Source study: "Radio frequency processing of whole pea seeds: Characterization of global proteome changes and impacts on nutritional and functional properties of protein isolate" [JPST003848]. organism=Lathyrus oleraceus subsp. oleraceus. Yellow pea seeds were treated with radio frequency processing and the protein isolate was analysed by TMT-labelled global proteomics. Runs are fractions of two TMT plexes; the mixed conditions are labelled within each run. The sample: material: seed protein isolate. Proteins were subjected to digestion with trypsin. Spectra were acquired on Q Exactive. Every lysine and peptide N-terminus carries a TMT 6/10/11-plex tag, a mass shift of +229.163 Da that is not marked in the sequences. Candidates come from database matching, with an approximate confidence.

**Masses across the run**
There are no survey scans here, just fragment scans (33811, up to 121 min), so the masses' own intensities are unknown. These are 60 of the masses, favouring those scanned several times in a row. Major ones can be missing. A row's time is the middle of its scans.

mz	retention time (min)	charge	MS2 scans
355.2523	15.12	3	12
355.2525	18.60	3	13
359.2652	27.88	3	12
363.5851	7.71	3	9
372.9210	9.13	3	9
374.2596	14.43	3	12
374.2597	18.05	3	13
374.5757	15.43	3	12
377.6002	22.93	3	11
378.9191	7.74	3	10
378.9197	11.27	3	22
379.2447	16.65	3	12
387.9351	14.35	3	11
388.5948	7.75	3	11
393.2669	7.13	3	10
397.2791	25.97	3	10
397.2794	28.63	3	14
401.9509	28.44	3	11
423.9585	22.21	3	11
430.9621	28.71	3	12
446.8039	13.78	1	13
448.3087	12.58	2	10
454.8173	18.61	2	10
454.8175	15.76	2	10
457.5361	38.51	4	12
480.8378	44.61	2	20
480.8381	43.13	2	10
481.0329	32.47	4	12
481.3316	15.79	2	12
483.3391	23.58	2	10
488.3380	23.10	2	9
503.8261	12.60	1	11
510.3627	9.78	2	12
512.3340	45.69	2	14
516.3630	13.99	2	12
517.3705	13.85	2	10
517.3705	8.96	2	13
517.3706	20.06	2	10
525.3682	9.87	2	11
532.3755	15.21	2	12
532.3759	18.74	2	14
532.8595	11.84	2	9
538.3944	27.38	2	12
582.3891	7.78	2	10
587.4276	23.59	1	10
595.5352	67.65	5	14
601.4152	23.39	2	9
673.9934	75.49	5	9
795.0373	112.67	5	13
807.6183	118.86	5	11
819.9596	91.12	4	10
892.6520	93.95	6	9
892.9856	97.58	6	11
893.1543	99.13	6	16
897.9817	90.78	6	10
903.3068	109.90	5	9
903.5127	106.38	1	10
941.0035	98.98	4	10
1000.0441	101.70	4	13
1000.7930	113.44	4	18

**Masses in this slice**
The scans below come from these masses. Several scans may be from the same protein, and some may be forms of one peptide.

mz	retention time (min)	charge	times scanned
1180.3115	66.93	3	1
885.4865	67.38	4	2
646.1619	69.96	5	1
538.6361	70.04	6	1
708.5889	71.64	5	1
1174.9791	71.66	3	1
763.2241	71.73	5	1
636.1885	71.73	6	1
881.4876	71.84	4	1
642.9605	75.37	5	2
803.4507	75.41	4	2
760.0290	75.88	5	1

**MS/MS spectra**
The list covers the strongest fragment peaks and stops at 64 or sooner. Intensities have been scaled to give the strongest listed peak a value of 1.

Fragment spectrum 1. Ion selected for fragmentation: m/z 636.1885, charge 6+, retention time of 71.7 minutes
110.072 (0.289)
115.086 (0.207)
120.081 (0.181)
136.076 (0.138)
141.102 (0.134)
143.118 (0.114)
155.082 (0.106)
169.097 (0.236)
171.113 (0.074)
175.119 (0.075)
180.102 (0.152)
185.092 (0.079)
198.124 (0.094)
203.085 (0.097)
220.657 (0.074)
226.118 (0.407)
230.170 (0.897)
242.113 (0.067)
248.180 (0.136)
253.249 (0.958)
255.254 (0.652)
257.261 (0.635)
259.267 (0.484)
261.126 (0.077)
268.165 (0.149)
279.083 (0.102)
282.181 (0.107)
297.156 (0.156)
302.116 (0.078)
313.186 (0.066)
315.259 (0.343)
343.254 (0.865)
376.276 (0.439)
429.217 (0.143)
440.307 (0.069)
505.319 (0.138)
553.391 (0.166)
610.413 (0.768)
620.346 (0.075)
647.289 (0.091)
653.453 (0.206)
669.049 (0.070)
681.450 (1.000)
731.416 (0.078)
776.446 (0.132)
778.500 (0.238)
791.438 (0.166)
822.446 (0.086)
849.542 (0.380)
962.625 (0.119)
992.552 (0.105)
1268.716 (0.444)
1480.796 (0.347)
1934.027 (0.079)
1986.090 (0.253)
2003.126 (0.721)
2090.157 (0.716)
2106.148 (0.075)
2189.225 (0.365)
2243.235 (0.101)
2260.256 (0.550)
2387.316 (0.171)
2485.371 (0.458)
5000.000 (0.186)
Assigned peaks:
376.276 y1
505.319 y2
620.346 y3
776.446 y4
1268.716 y8
1480.796 y10
2003.126 y15
2090.157 y16
2189.225 y17
2260.256 y18
2485.371 y20
343.254 b1
440.307 b2
553.391 b3
610.413 b4
681.450 b5
778.500 b6
849.542 b7
962.625 b8
1986.090 y15-NH3
2243.235 y18-NH3
315.259 a1
653.453 a5
141.102 AP-CO internal
143.118 LG-CO internal
155.082 PG internal
169.097 AP internal
171.113 LG internal
185.092 SP internal
198.124 PQ-CO internal
226.118 PQ internal
242.113 SPG internal
261.126 LM[Oxidation] internal
268.165 PLG internal
279.083 M[Oxidation]M internal
282.181 PAL internal
297.156 PQA internal
429.217 PALM[Oxidation] internal
647.289 PALM[Oxidation]MS internal
110.072 imm H
230.170 intact tag
Candidates:
1) LPLGAPALM[Oxidation]MSPQAVSPGLVRPDLLHERDEK: low, 55%
2) LPLGAPALMM[Oxidation]SPQAVSPGLVRPDLLHERDEK: low, 40%
The peaks do not settle the modification site.
Source protein: Oil body-associated protein 2A (KIW84_015179, A0A9D5BQ22)

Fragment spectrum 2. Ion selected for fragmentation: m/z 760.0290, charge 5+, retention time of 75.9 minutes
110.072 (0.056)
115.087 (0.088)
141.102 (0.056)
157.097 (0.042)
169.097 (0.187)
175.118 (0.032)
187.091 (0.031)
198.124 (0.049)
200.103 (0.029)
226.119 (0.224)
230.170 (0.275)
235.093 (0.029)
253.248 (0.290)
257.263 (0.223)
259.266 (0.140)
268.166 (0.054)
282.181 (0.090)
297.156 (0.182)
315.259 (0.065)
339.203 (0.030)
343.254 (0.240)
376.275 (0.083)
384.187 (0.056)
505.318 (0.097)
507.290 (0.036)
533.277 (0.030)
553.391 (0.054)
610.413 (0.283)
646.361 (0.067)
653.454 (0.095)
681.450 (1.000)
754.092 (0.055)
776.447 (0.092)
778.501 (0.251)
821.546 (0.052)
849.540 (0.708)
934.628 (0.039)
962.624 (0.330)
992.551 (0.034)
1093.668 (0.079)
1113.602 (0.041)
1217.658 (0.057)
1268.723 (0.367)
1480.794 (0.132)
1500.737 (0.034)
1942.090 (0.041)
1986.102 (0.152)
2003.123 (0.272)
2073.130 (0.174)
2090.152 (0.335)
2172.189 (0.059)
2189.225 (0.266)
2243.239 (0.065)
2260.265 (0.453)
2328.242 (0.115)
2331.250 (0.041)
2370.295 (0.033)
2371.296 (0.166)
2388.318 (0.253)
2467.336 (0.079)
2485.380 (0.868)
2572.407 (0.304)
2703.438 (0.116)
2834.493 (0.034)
Assigned peaks:
376.275 y1
505.318 y2
776.447 y4
1268.723 y8
1480.794 y10
2003.123 y15
2090.152 y16
2189.225 y17
2260.265 y18
754.092 y18³⁺
2388.318 y19
2485.380 y20
2572.407 y21
2703.438 y22
2834.493 y23
343.254 b1
553.391 b3
610.413 b4
681.450 b5
778.501 b6
849.540 b7
962.624 b8
1093.668 b9
1986.102 y15-NH3
2073.130 y16-NH3
2172.189 y17-NH3
2243.239 y18-NH3
2370.295 y19-H2O
2371.296 y19-NH3
315.259 a1
653.454 a5
821.546 a7
934.628 a8
141.102 AP-CO internal
169.097 AP internal
198.124 PQ-CO internal
200.103 QA internal
226.119 PQ internal
268.166 PLG internal
282.181 PAL internal
297.156 PQA internal
339.203 PLGA internal
384.187 SPQA internal
507.290 PLGAPA internal
110.072 imm H
230.170 intact tag
Candidates:
1) LPLGAPALMMSPQAVSPGLVRPDLLHERDEK: very high, 99%
Source protein: Oil body-associated protein 2A (KIW84_015179, A0A9D5BQ22)

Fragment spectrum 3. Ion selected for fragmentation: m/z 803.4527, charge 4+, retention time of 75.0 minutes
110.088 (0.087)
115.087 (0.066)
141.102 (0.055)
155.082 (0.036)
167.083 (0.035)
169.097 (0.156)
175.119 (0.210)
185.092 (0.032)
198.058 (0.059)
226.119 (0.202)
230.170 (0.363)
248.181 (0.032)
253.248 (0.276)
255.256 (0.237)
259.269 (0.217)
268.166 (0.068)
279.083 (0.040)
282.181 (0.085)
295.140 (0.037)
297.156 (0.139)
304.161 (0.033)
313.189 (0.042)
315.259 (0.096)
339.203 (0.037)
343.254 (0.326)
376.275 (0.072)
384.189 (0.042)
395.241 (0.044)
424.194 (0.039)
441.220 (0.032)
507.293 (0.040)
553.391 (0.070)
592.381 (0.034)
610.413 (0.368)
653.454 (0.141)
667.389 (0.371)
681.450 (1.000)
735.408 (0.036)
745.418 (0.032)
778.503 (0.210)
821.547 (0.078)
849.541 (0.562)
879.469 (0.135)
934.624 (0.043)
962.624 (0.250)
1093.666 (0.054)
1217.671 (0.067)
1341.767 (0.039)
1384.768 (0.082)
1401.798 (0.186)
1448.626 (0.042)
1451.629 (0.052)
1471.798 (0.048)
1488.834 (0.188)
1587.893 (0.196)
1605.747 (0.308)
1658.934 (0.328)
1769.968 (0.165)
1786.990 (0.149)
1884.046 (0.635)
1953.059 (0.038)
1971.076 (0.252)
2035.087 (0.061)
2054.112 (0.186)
Compared with scan 2, this peptide measures about 585.33 Da lighter. Recurring here: scan 2's b1, b3, b4, b5, b6, b7, b8 and b9.
Assigned peaks:
175.119 y1
304.161 y2
441.220 y3
667.389 y5
879.469 y7
1401.798 y12
1488.834 y13
1587.893 y14
1658.934 y15
1786.990 y16
1884.046 y17
1971.076 y18
343.254 b1
553.391 b3
610.413 b4
681.450 b5
778.503 b6
849.541 b7
962.624 b8
1093.666 b9
424.194 y3-NH3
1384.768 y12-NH3
1471.798 y13-NH3
1769.968 y16-NH3
1953.059 y18-H2O
2054.112 y19-CH4SO
315.259 a1
653.454 a5
821.547 a7
934.624 a8
141.102 AP-CO internal
155.082 PG internal
167.083 SP-H2O internal
169.097 AP internal
185.092 SP internal
226.119 PQ internal
268.166 PLG internal
279.083 MM[Oxidation] internal
282.181 PAL internal
297.156 PQA internal
339.203 PLGA internal
384.189 SPQA internal
507.293 PLGAPA internal
230.170 intact tag
Candidates:
1) LPLGAPALMM[Oxidation]SPQAVSPGLVRPDLLHER: high, 95%
Source protein: Oil body-associated protein 2A (KIW84_015179, A0A9D5BQ22)

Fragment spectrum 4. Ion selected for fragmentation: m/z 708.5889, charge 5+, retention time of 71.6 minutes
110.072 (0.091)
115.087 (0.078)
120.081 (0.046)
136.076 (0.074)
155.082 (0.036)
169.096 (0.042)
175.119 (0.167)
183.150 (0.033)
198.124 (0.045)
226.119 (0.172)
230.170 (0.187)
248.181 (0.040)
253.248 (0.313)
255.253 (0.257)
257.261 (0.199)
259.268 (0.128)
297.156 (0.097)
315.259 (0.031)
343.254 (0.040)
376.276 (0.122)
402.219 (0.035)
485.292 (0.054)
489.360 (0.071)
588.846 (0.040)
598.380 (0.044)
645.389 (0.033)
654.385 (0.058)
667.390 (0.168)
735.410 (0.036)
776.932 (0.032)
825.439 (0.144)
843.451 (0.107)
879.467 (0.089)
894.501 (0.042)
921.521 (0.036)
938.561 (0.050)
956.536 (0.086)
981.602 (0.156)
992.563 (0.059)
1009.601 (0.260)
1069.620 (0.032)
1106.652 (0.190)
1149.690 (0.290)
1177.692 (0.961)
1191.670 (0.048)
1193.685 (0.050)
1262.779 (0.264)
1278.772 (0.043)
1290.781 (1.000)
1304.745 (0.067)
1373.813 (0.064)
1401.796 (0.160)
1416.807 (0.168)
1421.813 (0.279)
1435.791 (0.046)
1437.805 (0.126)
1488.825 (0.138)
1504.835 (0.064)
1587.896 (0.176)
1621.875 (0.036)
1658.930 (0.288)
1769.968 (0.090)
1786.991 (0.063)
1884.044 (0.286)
Relative to scan 3, this peptide measures about 328.13 Da heavier. Recurring here: scan 3's y5, y7, y12, y13, y14, y15, y16 and y17. Moved by the same mass: scan 3's b6 to 1106.652 (b9 here), b7 to 1177.692 (b10 here), b9 to 1421.813 (b12 here).
Assigned peaks:
175.119 y1
667.390 y5
879.467 y7
1304.745 y11
1401.796 y12
1488.825 y13
1587.896 y14
1658.930 y15
1786.991 y16
1884.044 y17
402.219 b2
938.561 b7
1009.601 b8
1106.652 b9
1177.692 b10
1290.781 b11
1421.813 b12
1769.968 y16-NH3
992.563 b8-NH3
981.602 a8
1149.690 a10
1262.779 a11
155.082 PG internal
169.096 AP internal
198.124 PQ-CO internal
226.119 PQ internal
297.156 PQA internal
110.072 imm H
230.170 intact tag
Candidates:
1) GDRLPLGAPALMM[Oxidation]SPQAVSPGLVRPDLLHER: moderate, 65%
2) GDRLPLGAPALM[Oxidation]MSPQAVSPGLVRPDLLHER: very low, 30%
The peaks do not settle the modification site.
Source protein: Oil body-associated protein 2A (KIW84_015179, A0A9D5BQ22)

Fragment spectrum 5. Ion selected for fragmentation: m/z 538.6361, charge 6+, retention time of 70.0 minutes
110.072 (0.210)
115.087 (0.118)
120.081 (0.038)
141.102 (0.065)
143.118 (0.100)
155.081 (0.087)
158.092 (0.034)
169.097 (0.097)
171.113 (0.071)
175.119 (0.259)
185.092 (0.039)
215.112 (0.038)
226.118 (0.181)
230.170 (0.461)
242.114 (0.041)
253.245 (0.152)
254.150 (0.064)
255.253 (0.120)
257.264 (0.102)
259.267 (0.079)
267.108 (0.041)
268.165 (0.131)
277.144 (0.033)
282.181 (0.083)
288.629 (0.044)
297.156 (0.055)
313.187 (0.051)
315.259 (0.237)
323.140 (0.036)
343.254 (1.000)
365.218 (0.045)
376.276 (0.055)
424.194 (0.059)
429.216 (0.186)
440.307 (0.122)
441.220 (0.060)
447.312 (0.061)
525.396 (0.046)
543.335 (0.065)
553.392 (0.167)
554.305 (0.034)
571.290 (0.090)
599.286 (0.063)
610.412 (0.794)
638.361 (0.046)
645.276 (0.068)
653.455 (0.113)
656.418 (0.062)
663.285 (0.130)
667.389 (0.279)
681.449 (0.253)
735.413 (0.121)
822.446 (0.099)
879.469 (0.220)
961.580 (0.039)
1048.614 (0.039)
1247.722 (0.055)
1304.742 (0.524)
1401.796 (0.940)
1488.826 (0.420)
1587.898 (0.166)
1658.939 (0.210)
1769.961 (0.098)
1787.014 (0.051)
Relative to scan 3, the neutral mass is about 15.99 Da heavier. The peaks in common include scan 3's y1, y3, y5, y7, y12, y13, y14 and y15.
Assigned peaks:
175.119 y1
441.220 y3
554.305 y4
667.389 y5
879.469 y7
1247.722 y10
1304.742 y11
1401.796 y12
1488.826 y13
1587.898 y14
1658.939 y15
343.254 b1
440.307 b2
553.392 b3
610.412 b4
681.449 b5
158.092 y1-NH3
424.194 y3-NH3
1769.961 y16-NH3
315.259 a1
525.396 a3
653.455 a5
141.102 AP-CO internal
143.118 LG-CO internal
155.081 PG internal
169.097 AP internal
171.113 LG internal
185.092 SP internal
226.118 PQ internal
242.114 SPG internal
267.108 HE internal
268.165 PLG internal
282.181 PAL internal
297.156 PQA internal
429.216 PALM[Oxidation] internal
663.285 PALM[Oxidation]M[Oxidation]S internal
110.072 imm H
230.170 intact tag
Candidates:
1) LPLGAPALM[Oxidation]M[Oxidation]SPQAVSPGLVRPDLLHER: very high, 99%
Source protein: Oil body-associated protein 2A (KIW84_015179, A0A9D5BQ22)

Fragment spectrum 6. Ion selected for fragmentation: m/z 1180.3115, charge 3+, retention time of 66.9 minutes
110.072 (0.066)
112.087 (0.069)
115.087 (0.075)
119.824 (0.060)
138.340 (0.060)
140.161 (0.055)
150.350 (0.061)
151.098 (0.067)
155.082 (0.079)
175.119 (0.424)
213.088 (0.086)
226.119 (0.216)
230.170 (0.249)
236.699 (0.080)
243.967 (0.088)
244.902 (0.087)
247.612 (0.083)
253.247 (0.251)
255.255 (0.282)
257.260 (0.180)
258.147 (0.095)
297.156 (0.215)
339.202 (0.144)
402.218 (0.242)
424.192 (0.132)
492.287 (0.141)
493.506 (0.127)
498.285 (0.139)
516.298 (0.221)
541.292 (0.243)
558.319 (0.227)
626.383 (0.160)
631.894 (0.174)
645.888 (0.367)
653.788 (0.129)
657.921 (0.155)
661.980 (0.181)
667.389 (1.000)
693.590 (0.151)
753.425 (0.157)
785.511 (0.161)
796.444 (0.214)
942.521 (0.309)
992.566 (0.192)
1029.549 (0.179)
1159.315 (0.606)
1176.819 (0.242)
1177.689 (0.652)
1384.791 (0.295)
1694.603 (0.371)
Assigned peaks:
175.119 y1
667.389 y5
942.521 y17²⁺
402.218 b2
558.319 b3
1177.689 b10
645.888 b11²⁺
424.192 y3-NH3
541.292 b3-NH3
992.566 b8-NH3
155.082 PG internal
213.088 PD internal
226.119 PQ internal
297.156 PQA internal
339.202 PLGA internal
110.072 imm H
112.087 imm R-NH3
230.170 intact tag
Candidates:
1) GDRLPLGAPALMM[Oxidation]SPQAVSPGLVRPDLLHER: very low, 35%
2) GDRLPLGAPALM[Oxidation]MSPQAVSPGLVRPDLLHER: very low, 25%
The peaks do not settle the modification site.
Source protein: Oil body-associated protein 2A (KIW84_015179, A0A9D5BQ22), if the peptide is right

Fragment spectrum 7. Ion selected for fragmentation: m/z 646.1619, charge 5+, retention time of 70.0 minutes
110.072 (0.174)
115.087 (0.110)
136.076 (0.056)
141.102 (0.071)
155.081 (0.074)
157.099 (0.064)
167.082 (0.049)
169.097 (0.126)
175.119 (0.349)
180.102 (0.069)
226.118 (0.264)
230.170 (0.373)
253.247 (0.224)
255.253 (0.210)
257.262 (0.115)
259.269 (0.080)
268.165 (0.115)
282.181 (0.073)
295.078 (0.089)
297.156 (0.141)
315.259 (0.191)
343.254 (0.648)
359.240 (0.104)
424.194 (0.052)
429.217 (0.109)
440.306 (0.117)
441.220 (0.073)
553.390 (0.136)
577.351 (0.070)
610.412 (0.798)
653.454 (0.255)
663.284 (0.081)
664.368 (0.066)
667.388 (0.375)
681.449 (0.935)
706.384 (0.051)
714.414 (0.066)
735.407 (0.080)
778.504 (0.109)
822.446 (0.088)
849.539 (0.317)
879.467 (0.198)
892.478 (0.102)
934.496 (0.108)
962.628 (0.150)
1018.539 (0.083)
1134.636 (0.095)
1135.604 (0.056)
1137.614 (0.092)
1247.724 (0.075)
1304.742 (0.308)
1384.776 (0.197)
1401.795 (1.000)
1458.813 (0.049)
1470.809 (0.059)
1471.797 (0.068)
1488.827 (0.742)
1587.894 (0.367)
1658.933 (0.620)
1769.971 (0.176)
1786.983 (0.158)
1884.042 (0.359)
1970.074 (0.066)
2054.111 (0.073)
Same neutral mass as scan 5, at another charge and at about the same time. The peaks in common include scan 5's y5, y7, y10, y11, y12, y13, y14 and y15.
Assigned peaks:
175.119 y1
441.220 y3
667.388 y5
879.467 y7
1134.636 y9
1247.724 y10
1304.742 y11
1401.795 y12
1488.827 y13
1587.894 y14
1658.933 y15
1786.983 y16
1884.042 y17
343.254 b1
440.306 b2
553.390 b3
610.412 b4
681.449 b5
778.504 b6
849.539 b7
962.628 b8
424.194 y3-NH3
1018.539 y8-NH3
1384.776 y12-NH3
1470.809 y13-H2O
1471.797 y13-NH3
1769.971 y16-NH3
2054.111 y19-CH4SO
315.259 a1
653.454 a5
141.102 AP-CO internal
155.081 PG internal
169.097 AP internal
226.118 PQ internal
268.165 PLG internal
282.181 PAL internal
295.078 M[Oxidation]M[Oxidation] internal
297.156 PQA internal
429.217 PALM[Oxidation] internal
663.284 PALM[Oxidation]M[Oxidation]S internal
110.072 imm H
230.170 intact tag
Candidates:
1) LPLGAPALM[Oxidation]M[Oxidation]SPQAVSPGLVRPDLLHER: very high, 99%
Source protein: Oil body-associated protein 2A (KIW84_015179, A0A9D5BQ22)

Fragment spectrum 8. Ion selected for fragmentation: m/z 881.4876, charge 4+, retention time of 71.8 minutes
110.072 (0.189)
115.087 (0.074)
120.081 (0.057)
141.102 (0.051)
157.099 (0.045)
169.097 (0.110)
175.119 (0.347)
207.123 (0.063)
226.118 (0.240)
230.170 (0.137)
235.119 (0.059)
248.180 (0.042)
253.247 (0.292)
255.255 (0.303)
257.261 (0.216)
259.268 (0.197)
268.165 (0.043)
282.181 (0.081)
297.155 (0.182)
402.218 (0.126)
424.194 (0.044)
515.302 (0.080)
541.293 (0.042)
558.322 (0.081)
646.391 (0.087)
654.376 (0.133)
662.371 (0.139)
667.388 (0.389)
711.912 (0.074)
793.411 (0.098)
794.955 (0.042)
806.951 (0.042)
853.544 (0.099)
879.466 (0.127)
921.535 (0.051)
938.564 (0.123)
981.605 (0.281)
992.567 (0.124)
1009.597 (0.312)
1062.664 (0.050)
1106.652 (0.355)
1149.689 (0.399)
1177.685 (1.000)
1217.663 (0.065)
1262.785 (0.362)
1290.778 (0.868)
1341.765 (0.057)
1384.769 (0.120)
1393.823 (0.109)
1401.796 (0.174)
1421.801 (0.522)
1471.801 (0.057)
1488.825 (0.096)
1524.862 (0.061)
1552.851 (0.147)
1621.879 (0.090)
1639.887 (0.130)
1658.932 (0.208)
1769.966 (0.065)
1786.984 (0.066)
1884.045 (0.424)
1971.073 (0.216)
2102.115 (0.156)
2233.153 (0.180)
Compared with scan 7, the neutral mass is about 296.15 Da heavier. Shared peaks include scan 7's y1, y5, y7, y12, y13, y15, y16 and y17.
Assigned peaks:
175.119 y1
667.388 y5
879.466 y7
1401.796 y12
1488.825 y13
1658.932 y15
1786.984 y16
1884.045 y17
1971.073 y18
2102.115 y19
2233.153 y20
402.218 b2
558.322 b3
938.564 b7
1009.597 b8
1106.652 b9
1177.685 b10
1290.778 b11
1421.801 b12
1552.851 b13
1639.887 b14
424.194 y3-NH3
1384.769 y12-NH3
1471.801 y13-NH3
1769.966 y16-NH3
541.293 b3-NH3
654.376 b4-NH3
921.535 b7-NH3
992.567 b8-NH3
1621.879 b14-H2O
981.605 a8
1149.689 a10
1262.785 a11
1393.823 a12
1524.862 a13
141.102 AP-CO internal
169.097 AP internal
226.118 PQ internal
268.165 PLG internal
282.181 PAL internal
297.155 PQA internal
110.072 imm H
230.170 intact tag
Candidates:
1) GDRLPLGAPALMMSPQAVSPGLVRPDLLHER: very high, 99%
Source protein: Oil body-associated protein 2A (KIW84_015179, A0A9D5BQ22)

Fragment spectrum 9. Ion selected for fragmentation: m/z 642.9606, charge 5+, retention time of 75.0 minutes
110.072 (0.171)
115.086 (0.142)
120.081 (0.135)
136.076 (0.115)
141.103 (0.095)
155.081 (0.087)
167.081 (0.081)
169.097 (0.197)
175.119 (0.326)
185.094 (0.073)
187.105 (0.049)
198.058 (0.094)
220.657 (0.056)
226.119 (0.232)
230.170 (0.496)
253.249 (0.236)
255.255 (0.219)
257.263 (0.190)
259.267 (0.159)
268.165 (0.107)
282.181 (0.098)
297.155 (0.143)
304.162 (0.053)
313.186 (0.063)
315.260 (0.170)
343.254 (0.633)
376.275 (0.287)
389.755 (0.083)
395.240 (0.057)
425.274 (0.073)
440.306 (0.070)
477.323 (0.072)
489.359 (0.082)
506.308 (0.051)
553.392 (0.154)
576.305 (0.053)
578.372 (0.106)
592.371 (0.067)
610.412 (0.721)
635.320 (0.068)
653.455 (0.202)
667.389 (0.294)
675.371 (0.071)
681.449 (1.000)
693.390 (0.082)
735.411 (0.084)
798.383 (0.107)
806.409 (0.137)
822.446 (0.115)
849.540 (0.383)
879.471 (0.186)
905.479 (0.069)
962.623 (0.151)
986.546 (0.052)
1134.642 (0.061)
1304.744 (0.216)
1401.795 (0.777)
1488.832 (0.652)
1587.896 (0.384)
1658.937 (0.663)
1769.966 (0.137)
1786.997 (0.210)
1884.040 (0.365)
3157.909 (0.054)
The same neutral mass as scan 3, in a different charge state and at about the same time. Recurring here: that scan's y5, y7, y12, y13, y14, y15, y16 and y17.
Assigned peaks:
175.119 y1
304.162 y2
667.389 y5
879.471 y7
1134.642 y9
1304.744 y11
1401.795 y12
1488.832 y13
1587.896 y14
1658.937 y15
1786.997 y16
1884.040 y17
343.254 b1
440.306 b2
553.392 b3
610.412 b4
681.449 b5
849.540 b7
962.623 b8
1769.966 y16-NH3
315.260 a1
653.455 a5
141.103 AP-CO internal
155.081 PG internal
167.081 SP-H2O internal
169.097 AP internal
185.094 SP internal
226.119 PQ internal
268.165 PLG internal
282.181 PAL internal
297.155 PQA internal
110.072 imm H
230.170 intact tag
Candidates:
1) LPLGAPALMM[Oxidation]SPQAVSPGLVRPDLLHER: low, 50%
2) LPLGAPALM[Oxidation]MSPQAVSPGLVRPDLLHER: low, 50%
The peaks do not settle the modification site.
Source protein: Oil body-associated protein 2A (KIW84_015179, A0A9D5BQ22)

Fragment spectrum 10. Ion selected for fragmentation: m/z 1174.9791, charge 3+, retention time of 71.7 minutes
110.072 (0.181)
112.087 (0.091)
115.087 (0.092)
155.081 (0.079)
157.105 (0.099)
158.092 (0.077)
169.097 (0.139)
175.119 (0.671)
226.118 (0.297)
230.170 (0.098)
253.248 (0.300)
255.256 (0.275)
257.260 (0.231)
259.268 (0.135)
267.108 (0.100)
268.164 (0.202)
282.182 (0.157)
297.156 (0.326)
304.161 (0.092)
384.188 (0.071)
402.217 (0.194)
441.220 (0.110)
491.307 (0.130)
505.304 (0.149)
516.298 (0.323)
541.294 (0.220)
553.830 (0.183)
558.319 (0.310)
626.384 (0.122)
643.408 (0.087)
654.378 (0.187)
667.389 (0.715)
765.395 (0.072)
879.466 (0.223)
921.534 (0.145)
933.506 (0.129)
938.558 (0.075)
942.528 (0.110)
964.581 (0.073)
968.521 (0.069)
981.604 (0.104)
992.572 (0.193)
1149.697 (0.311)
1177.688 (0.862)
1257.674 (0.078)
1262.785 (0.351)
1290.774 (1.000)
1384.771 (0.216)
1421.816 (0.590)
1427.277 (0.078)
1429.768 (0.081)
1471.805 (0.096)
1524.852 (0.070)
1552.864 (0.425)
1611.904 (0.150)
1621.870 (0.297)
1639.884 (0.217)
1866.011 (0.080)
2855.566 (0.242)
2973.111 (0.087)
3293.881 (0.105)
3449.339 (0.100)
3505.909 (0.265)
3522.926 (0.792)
Same neutral mass as scan 8, at another charge and at about the same time. Recurring here: that scan's b10, b11, b12, b13, b14, y1, y5 and y7.
Assigned peaks:
175.119 y1
304.161 y2
441.220 y3
667.389 y5
879.466 y7
942.528 y17²⁺
1257.674 y23²⁺
402.217 b2
558.319 b3
938.558 b7
505.304 b8²⁺
553.830 b9²⁺
1177.688 b10
1290.774 b11
1421.816 b12
1552.864 b13
1639.884 b14
968.521 b17²⁺
158.092 y1-NH3
765.395 y6-NH3
1384.771 y12-NH3
1471.805 y13-NH3
541.294 b3-NH3
654.378 b4-NH3
921.534 b7-NH3
992.572 b8-NH3
1621.870 b14-H2O
1149.697 a10
1262.785 a11
1524.852 a13
3522.926 precursor
155.081 PG internal
169.097 AP internal
226.118 PQ internal
267.108 HE internal
268.164 PLG internal
282.182 PAL internal
297.156 PQA internal
384.188 SPQA internal
110.072 imm H
112.087 imm R-NH3
230.170 intact tag
Candidates:
1) GDRLPLGAPALMMSPQAVSPGLVRPDLLHER: very high, 99%
Source protein: Oil body-associated protein 2A (KIW84_015179, A0A9D5BQ22)

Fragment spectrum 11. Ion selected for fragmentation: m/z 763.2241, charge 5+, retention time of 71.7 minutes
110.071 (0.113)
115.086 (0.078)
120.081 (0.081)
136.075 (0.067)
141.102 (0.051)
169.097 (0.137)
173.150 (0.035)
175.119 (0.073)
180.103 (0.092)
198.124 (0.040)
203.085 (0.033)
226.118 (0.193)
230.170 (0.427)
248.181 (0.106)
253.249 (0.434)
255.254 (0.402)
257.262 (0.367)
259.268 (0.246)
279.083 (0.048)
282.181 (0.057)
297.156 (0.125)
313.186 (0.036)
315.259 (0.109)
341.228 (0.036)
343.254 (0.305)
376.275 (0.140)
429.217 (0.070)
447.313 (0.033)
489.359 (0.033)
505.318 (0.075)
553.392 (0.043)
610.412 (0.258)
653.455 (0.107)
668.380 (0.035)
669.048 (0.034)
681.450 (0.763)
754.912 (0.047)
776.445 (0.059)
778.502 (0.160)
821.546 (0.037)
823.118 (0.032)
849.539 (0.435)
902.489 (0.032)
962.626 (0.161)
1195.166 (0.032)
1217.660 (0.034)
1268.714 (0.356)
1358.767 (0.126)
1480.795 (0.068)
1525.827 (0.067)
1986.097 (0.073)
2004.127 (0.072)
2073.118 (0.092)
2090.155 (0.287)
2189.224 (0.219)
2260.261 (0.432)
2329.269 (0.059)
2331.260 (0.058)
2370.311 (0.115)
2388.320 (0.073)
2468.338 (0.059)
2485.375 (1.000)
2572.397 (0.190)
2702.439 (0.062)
Relative to scan 2, this peptide measures about 15.98 Da heavier. The peaks in common include that scan's y8, y10, y16, y17, y18, y19, y20 and y21.
Assigned peaks:
376.275 y1
505.318 y2
776.445 y4
1268.714 y8
1480.795 y10
668.380 y15³⁺
2090.155 y16
2189.224 y17
2260.261 y18
2388.320 y19
2485.375 y20
2572.397 y21
343.254 b1
553.392 b3
610.412 b4
681.450 b5
778.502 b6
849.539 b7
962.626 b8
1986.097 y15-NH3
2073.118 y16-NH3
2370.311 y19-H2O
2468.338 y20-NH3
315.259 a1
653.455 a5
821.546 a7
141.102 AP-CO internal
169.097 AP internal
198.124 PQ-CO internal
226.118 PQ internal
279.083 M[Oxidation]M internal
282.181 PAL internal
297.156 PQA internal
429.217 PALM[Oxidation] internal
110.071 imm H
230.170 intact tag
Candidates:
1) LPLGAPALM[Oxidation]MSPQAVSPGLVRPDLLHERDEK: low, 55%
2) LPLGAPALMM[Oxidation]SPQAVSPGLVRPDLLHERDEK: low, 45%
The peaks do not settle the modification site.
Source protein: Oil body-associated protein 2A (KIW84_015179, A0A9D5BQ22)

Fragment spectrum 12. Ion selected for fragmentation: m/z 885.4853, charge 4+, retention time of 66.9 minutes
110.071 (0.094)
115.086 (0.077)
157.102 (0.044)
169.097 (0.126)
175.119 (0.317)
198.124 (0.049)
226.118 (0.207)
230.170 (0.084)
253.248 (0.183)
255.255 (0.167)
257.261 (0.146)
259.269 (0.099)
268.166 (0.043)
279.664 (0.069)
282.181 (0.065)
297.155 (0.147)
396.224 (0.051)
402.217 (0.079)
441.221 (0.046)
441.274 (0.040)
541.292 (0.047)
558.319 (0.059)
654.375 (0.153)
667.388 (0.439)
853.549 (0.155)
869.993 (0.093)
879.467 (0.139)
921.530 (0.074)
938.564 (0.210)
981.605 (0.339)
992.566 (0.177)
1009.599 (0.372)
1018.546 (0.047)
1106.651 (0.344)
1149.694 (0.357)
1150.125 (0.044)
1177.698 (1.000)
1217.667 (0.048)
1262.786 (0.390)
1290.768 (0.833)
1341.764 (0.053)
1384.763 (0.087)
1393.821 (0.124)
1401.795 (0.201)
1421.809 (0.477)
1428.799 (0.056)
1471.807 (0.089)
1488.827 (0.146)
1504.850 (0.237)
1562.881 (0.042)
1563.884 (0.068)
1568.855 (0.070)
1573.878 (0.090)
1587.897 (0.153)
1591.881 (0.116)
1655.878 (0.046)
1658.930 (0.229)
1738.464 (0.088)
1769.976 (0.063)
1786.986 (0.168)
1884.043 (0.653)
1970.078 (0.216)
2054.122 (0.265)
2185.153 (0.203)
Against scan 8, the neutral mass is about 15.99 Da heavier. The peaks in common include scan 8's y1, y5, y7, y12, y13, y15, y16 and y17. Shifted by that mass: that scan's b13 to 1568.855, b14 to 1655.878.
Assigned peaks:
175.119 y1
441.221 y3
667.388 y5
879.467 y7
1401.795 y12
1488.827 y13
1587.897 y14
1658.930 y15
1786.986 y16
1884.043 y17
402.217 b2
558.319 b3
279.664 b3²⁺
441.274 b6²⁺
938.564 b7
1009.599 b8
1106.651 b9
1177.698 b10
1290.768 b11
1421.809 b12
1568.855 b13
1655.878 b14
1018.546 y8-NH3
1384.763 y12-NH3
1471.807 y13-NH3
1769.976 y16-NH3
2054.122 y19-CH4SO
2185.153 y20-CH4SO
541.292 b3-NH3
654.375 b4-NH3
921.530 b7-NH3
992.566 b8-NH3
1504.850 b13-CH4SO
1591.881 b14-CH4SO
981.605 a8
1149.694 a10
1393.821 a12
169.097 AP internal
198.124 PQ-CO internal
226.118 PQ internal
268.166 PLG internal
282.181 PAL internal
297.155 PQA internal
396.224 PQAV internal
110.071 imm H
230.170 intact tag
Candidates:
1) GDRLPLGAPALMM[Oxidation]SPQAVSPGLVRPDLLHER: moderate, 65%
2) GDRLPLGAPALM[Oxidation]MSPQAVSPGLVRPDLLHER: very low, 30%
The peaks do not settle the modification site.
Source protein: Oil body-associated protein 2A (KIW84_015179, A0A9D5BQ22)

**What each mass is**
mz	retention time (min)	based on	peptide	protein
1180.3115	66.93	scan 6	GDRLPLGAPALMM[Oxidation]SPQAVSPGLVRPDLLHER (only a guess)	Oil body-associated protein 2A (A0A9D5BQ22), if the peptide is right
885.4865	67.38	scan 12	GDRLPLGAPALMM[Oxidation]SPQAVSPGLVRPDLLHER (site uncertain)	Oil body-associated protein 2A (A0A9D5BQ22)
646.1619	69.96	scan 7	LPLGAPALM[Oxidation]M[Oxidation]SPQAVSPGLVRPDLLHER	Oil body-associated protein 2A (A0A9D5BQ22)
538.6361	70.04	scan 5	LPLGAPALM[Oxidation]M[Oxidation]SPQAVSPGLVRPDLLHER	Oil body-associated protein 2A (A0A9D5BQ22)
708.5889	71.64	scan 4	GDRLPLGAPALMM[Oxidation]SPQAVSPGLVRPDLLHER (site uncertain)	Oil body-associated protein 2A (A0A9D5BQ22)
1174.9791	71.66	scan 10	GDRLPLGAPALMMSPQAVSPGLVRPDLLHER	Oil body-associated protein 2A (A0A9D5BQ22)
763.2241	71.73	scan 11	LPLGAPALM[Oxidation]MSPQAVSPGLVRPDLLHERDEK (site uncertain)	Oil body-associated protein 2A (A0A9D5BQ22)
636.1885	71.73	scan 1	LPLGAPALM[Oxidation]MSPQAVSPGLVRPDLLHERDEK (site uncertain)	Oil body-associated protein 2A (A0A9D5BQ22)
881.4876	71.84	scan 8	GDRLPLGAPALMMSPQAVSPGLVRPDLLHER	Oil body-associated protein 2A (A0A9D5BQ22)
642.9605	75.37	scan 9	LPLGAPALMM[Oxidation]SPQAVSPGLVRPDLLHER (site uncertain)	Oil body-associated protein 2A (A0A9D5BQ22)
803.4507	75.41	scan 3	LPLGAPALMM[Oxidation]SPQAVSPGLVRPDLLHER	Oil body-associated protein 2A (A0A9D5BQ22)
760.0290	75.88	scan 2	LPLGAPALMMSPQAVSPGLVRPDLLHERDEK	Oil body-associated protein 2A (A0A9D5BQ22)

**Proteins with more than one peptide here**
- Scans 1, 2, 3, 4, 5, 7, 8, 9, 10, 11 and 12: 3 peptides of Oil body-associated protein 2A (KIW84_015179, A0A9D5BQ22). These scans cover residues 162-195 of its 246 residues. Scan 6 may belong here too.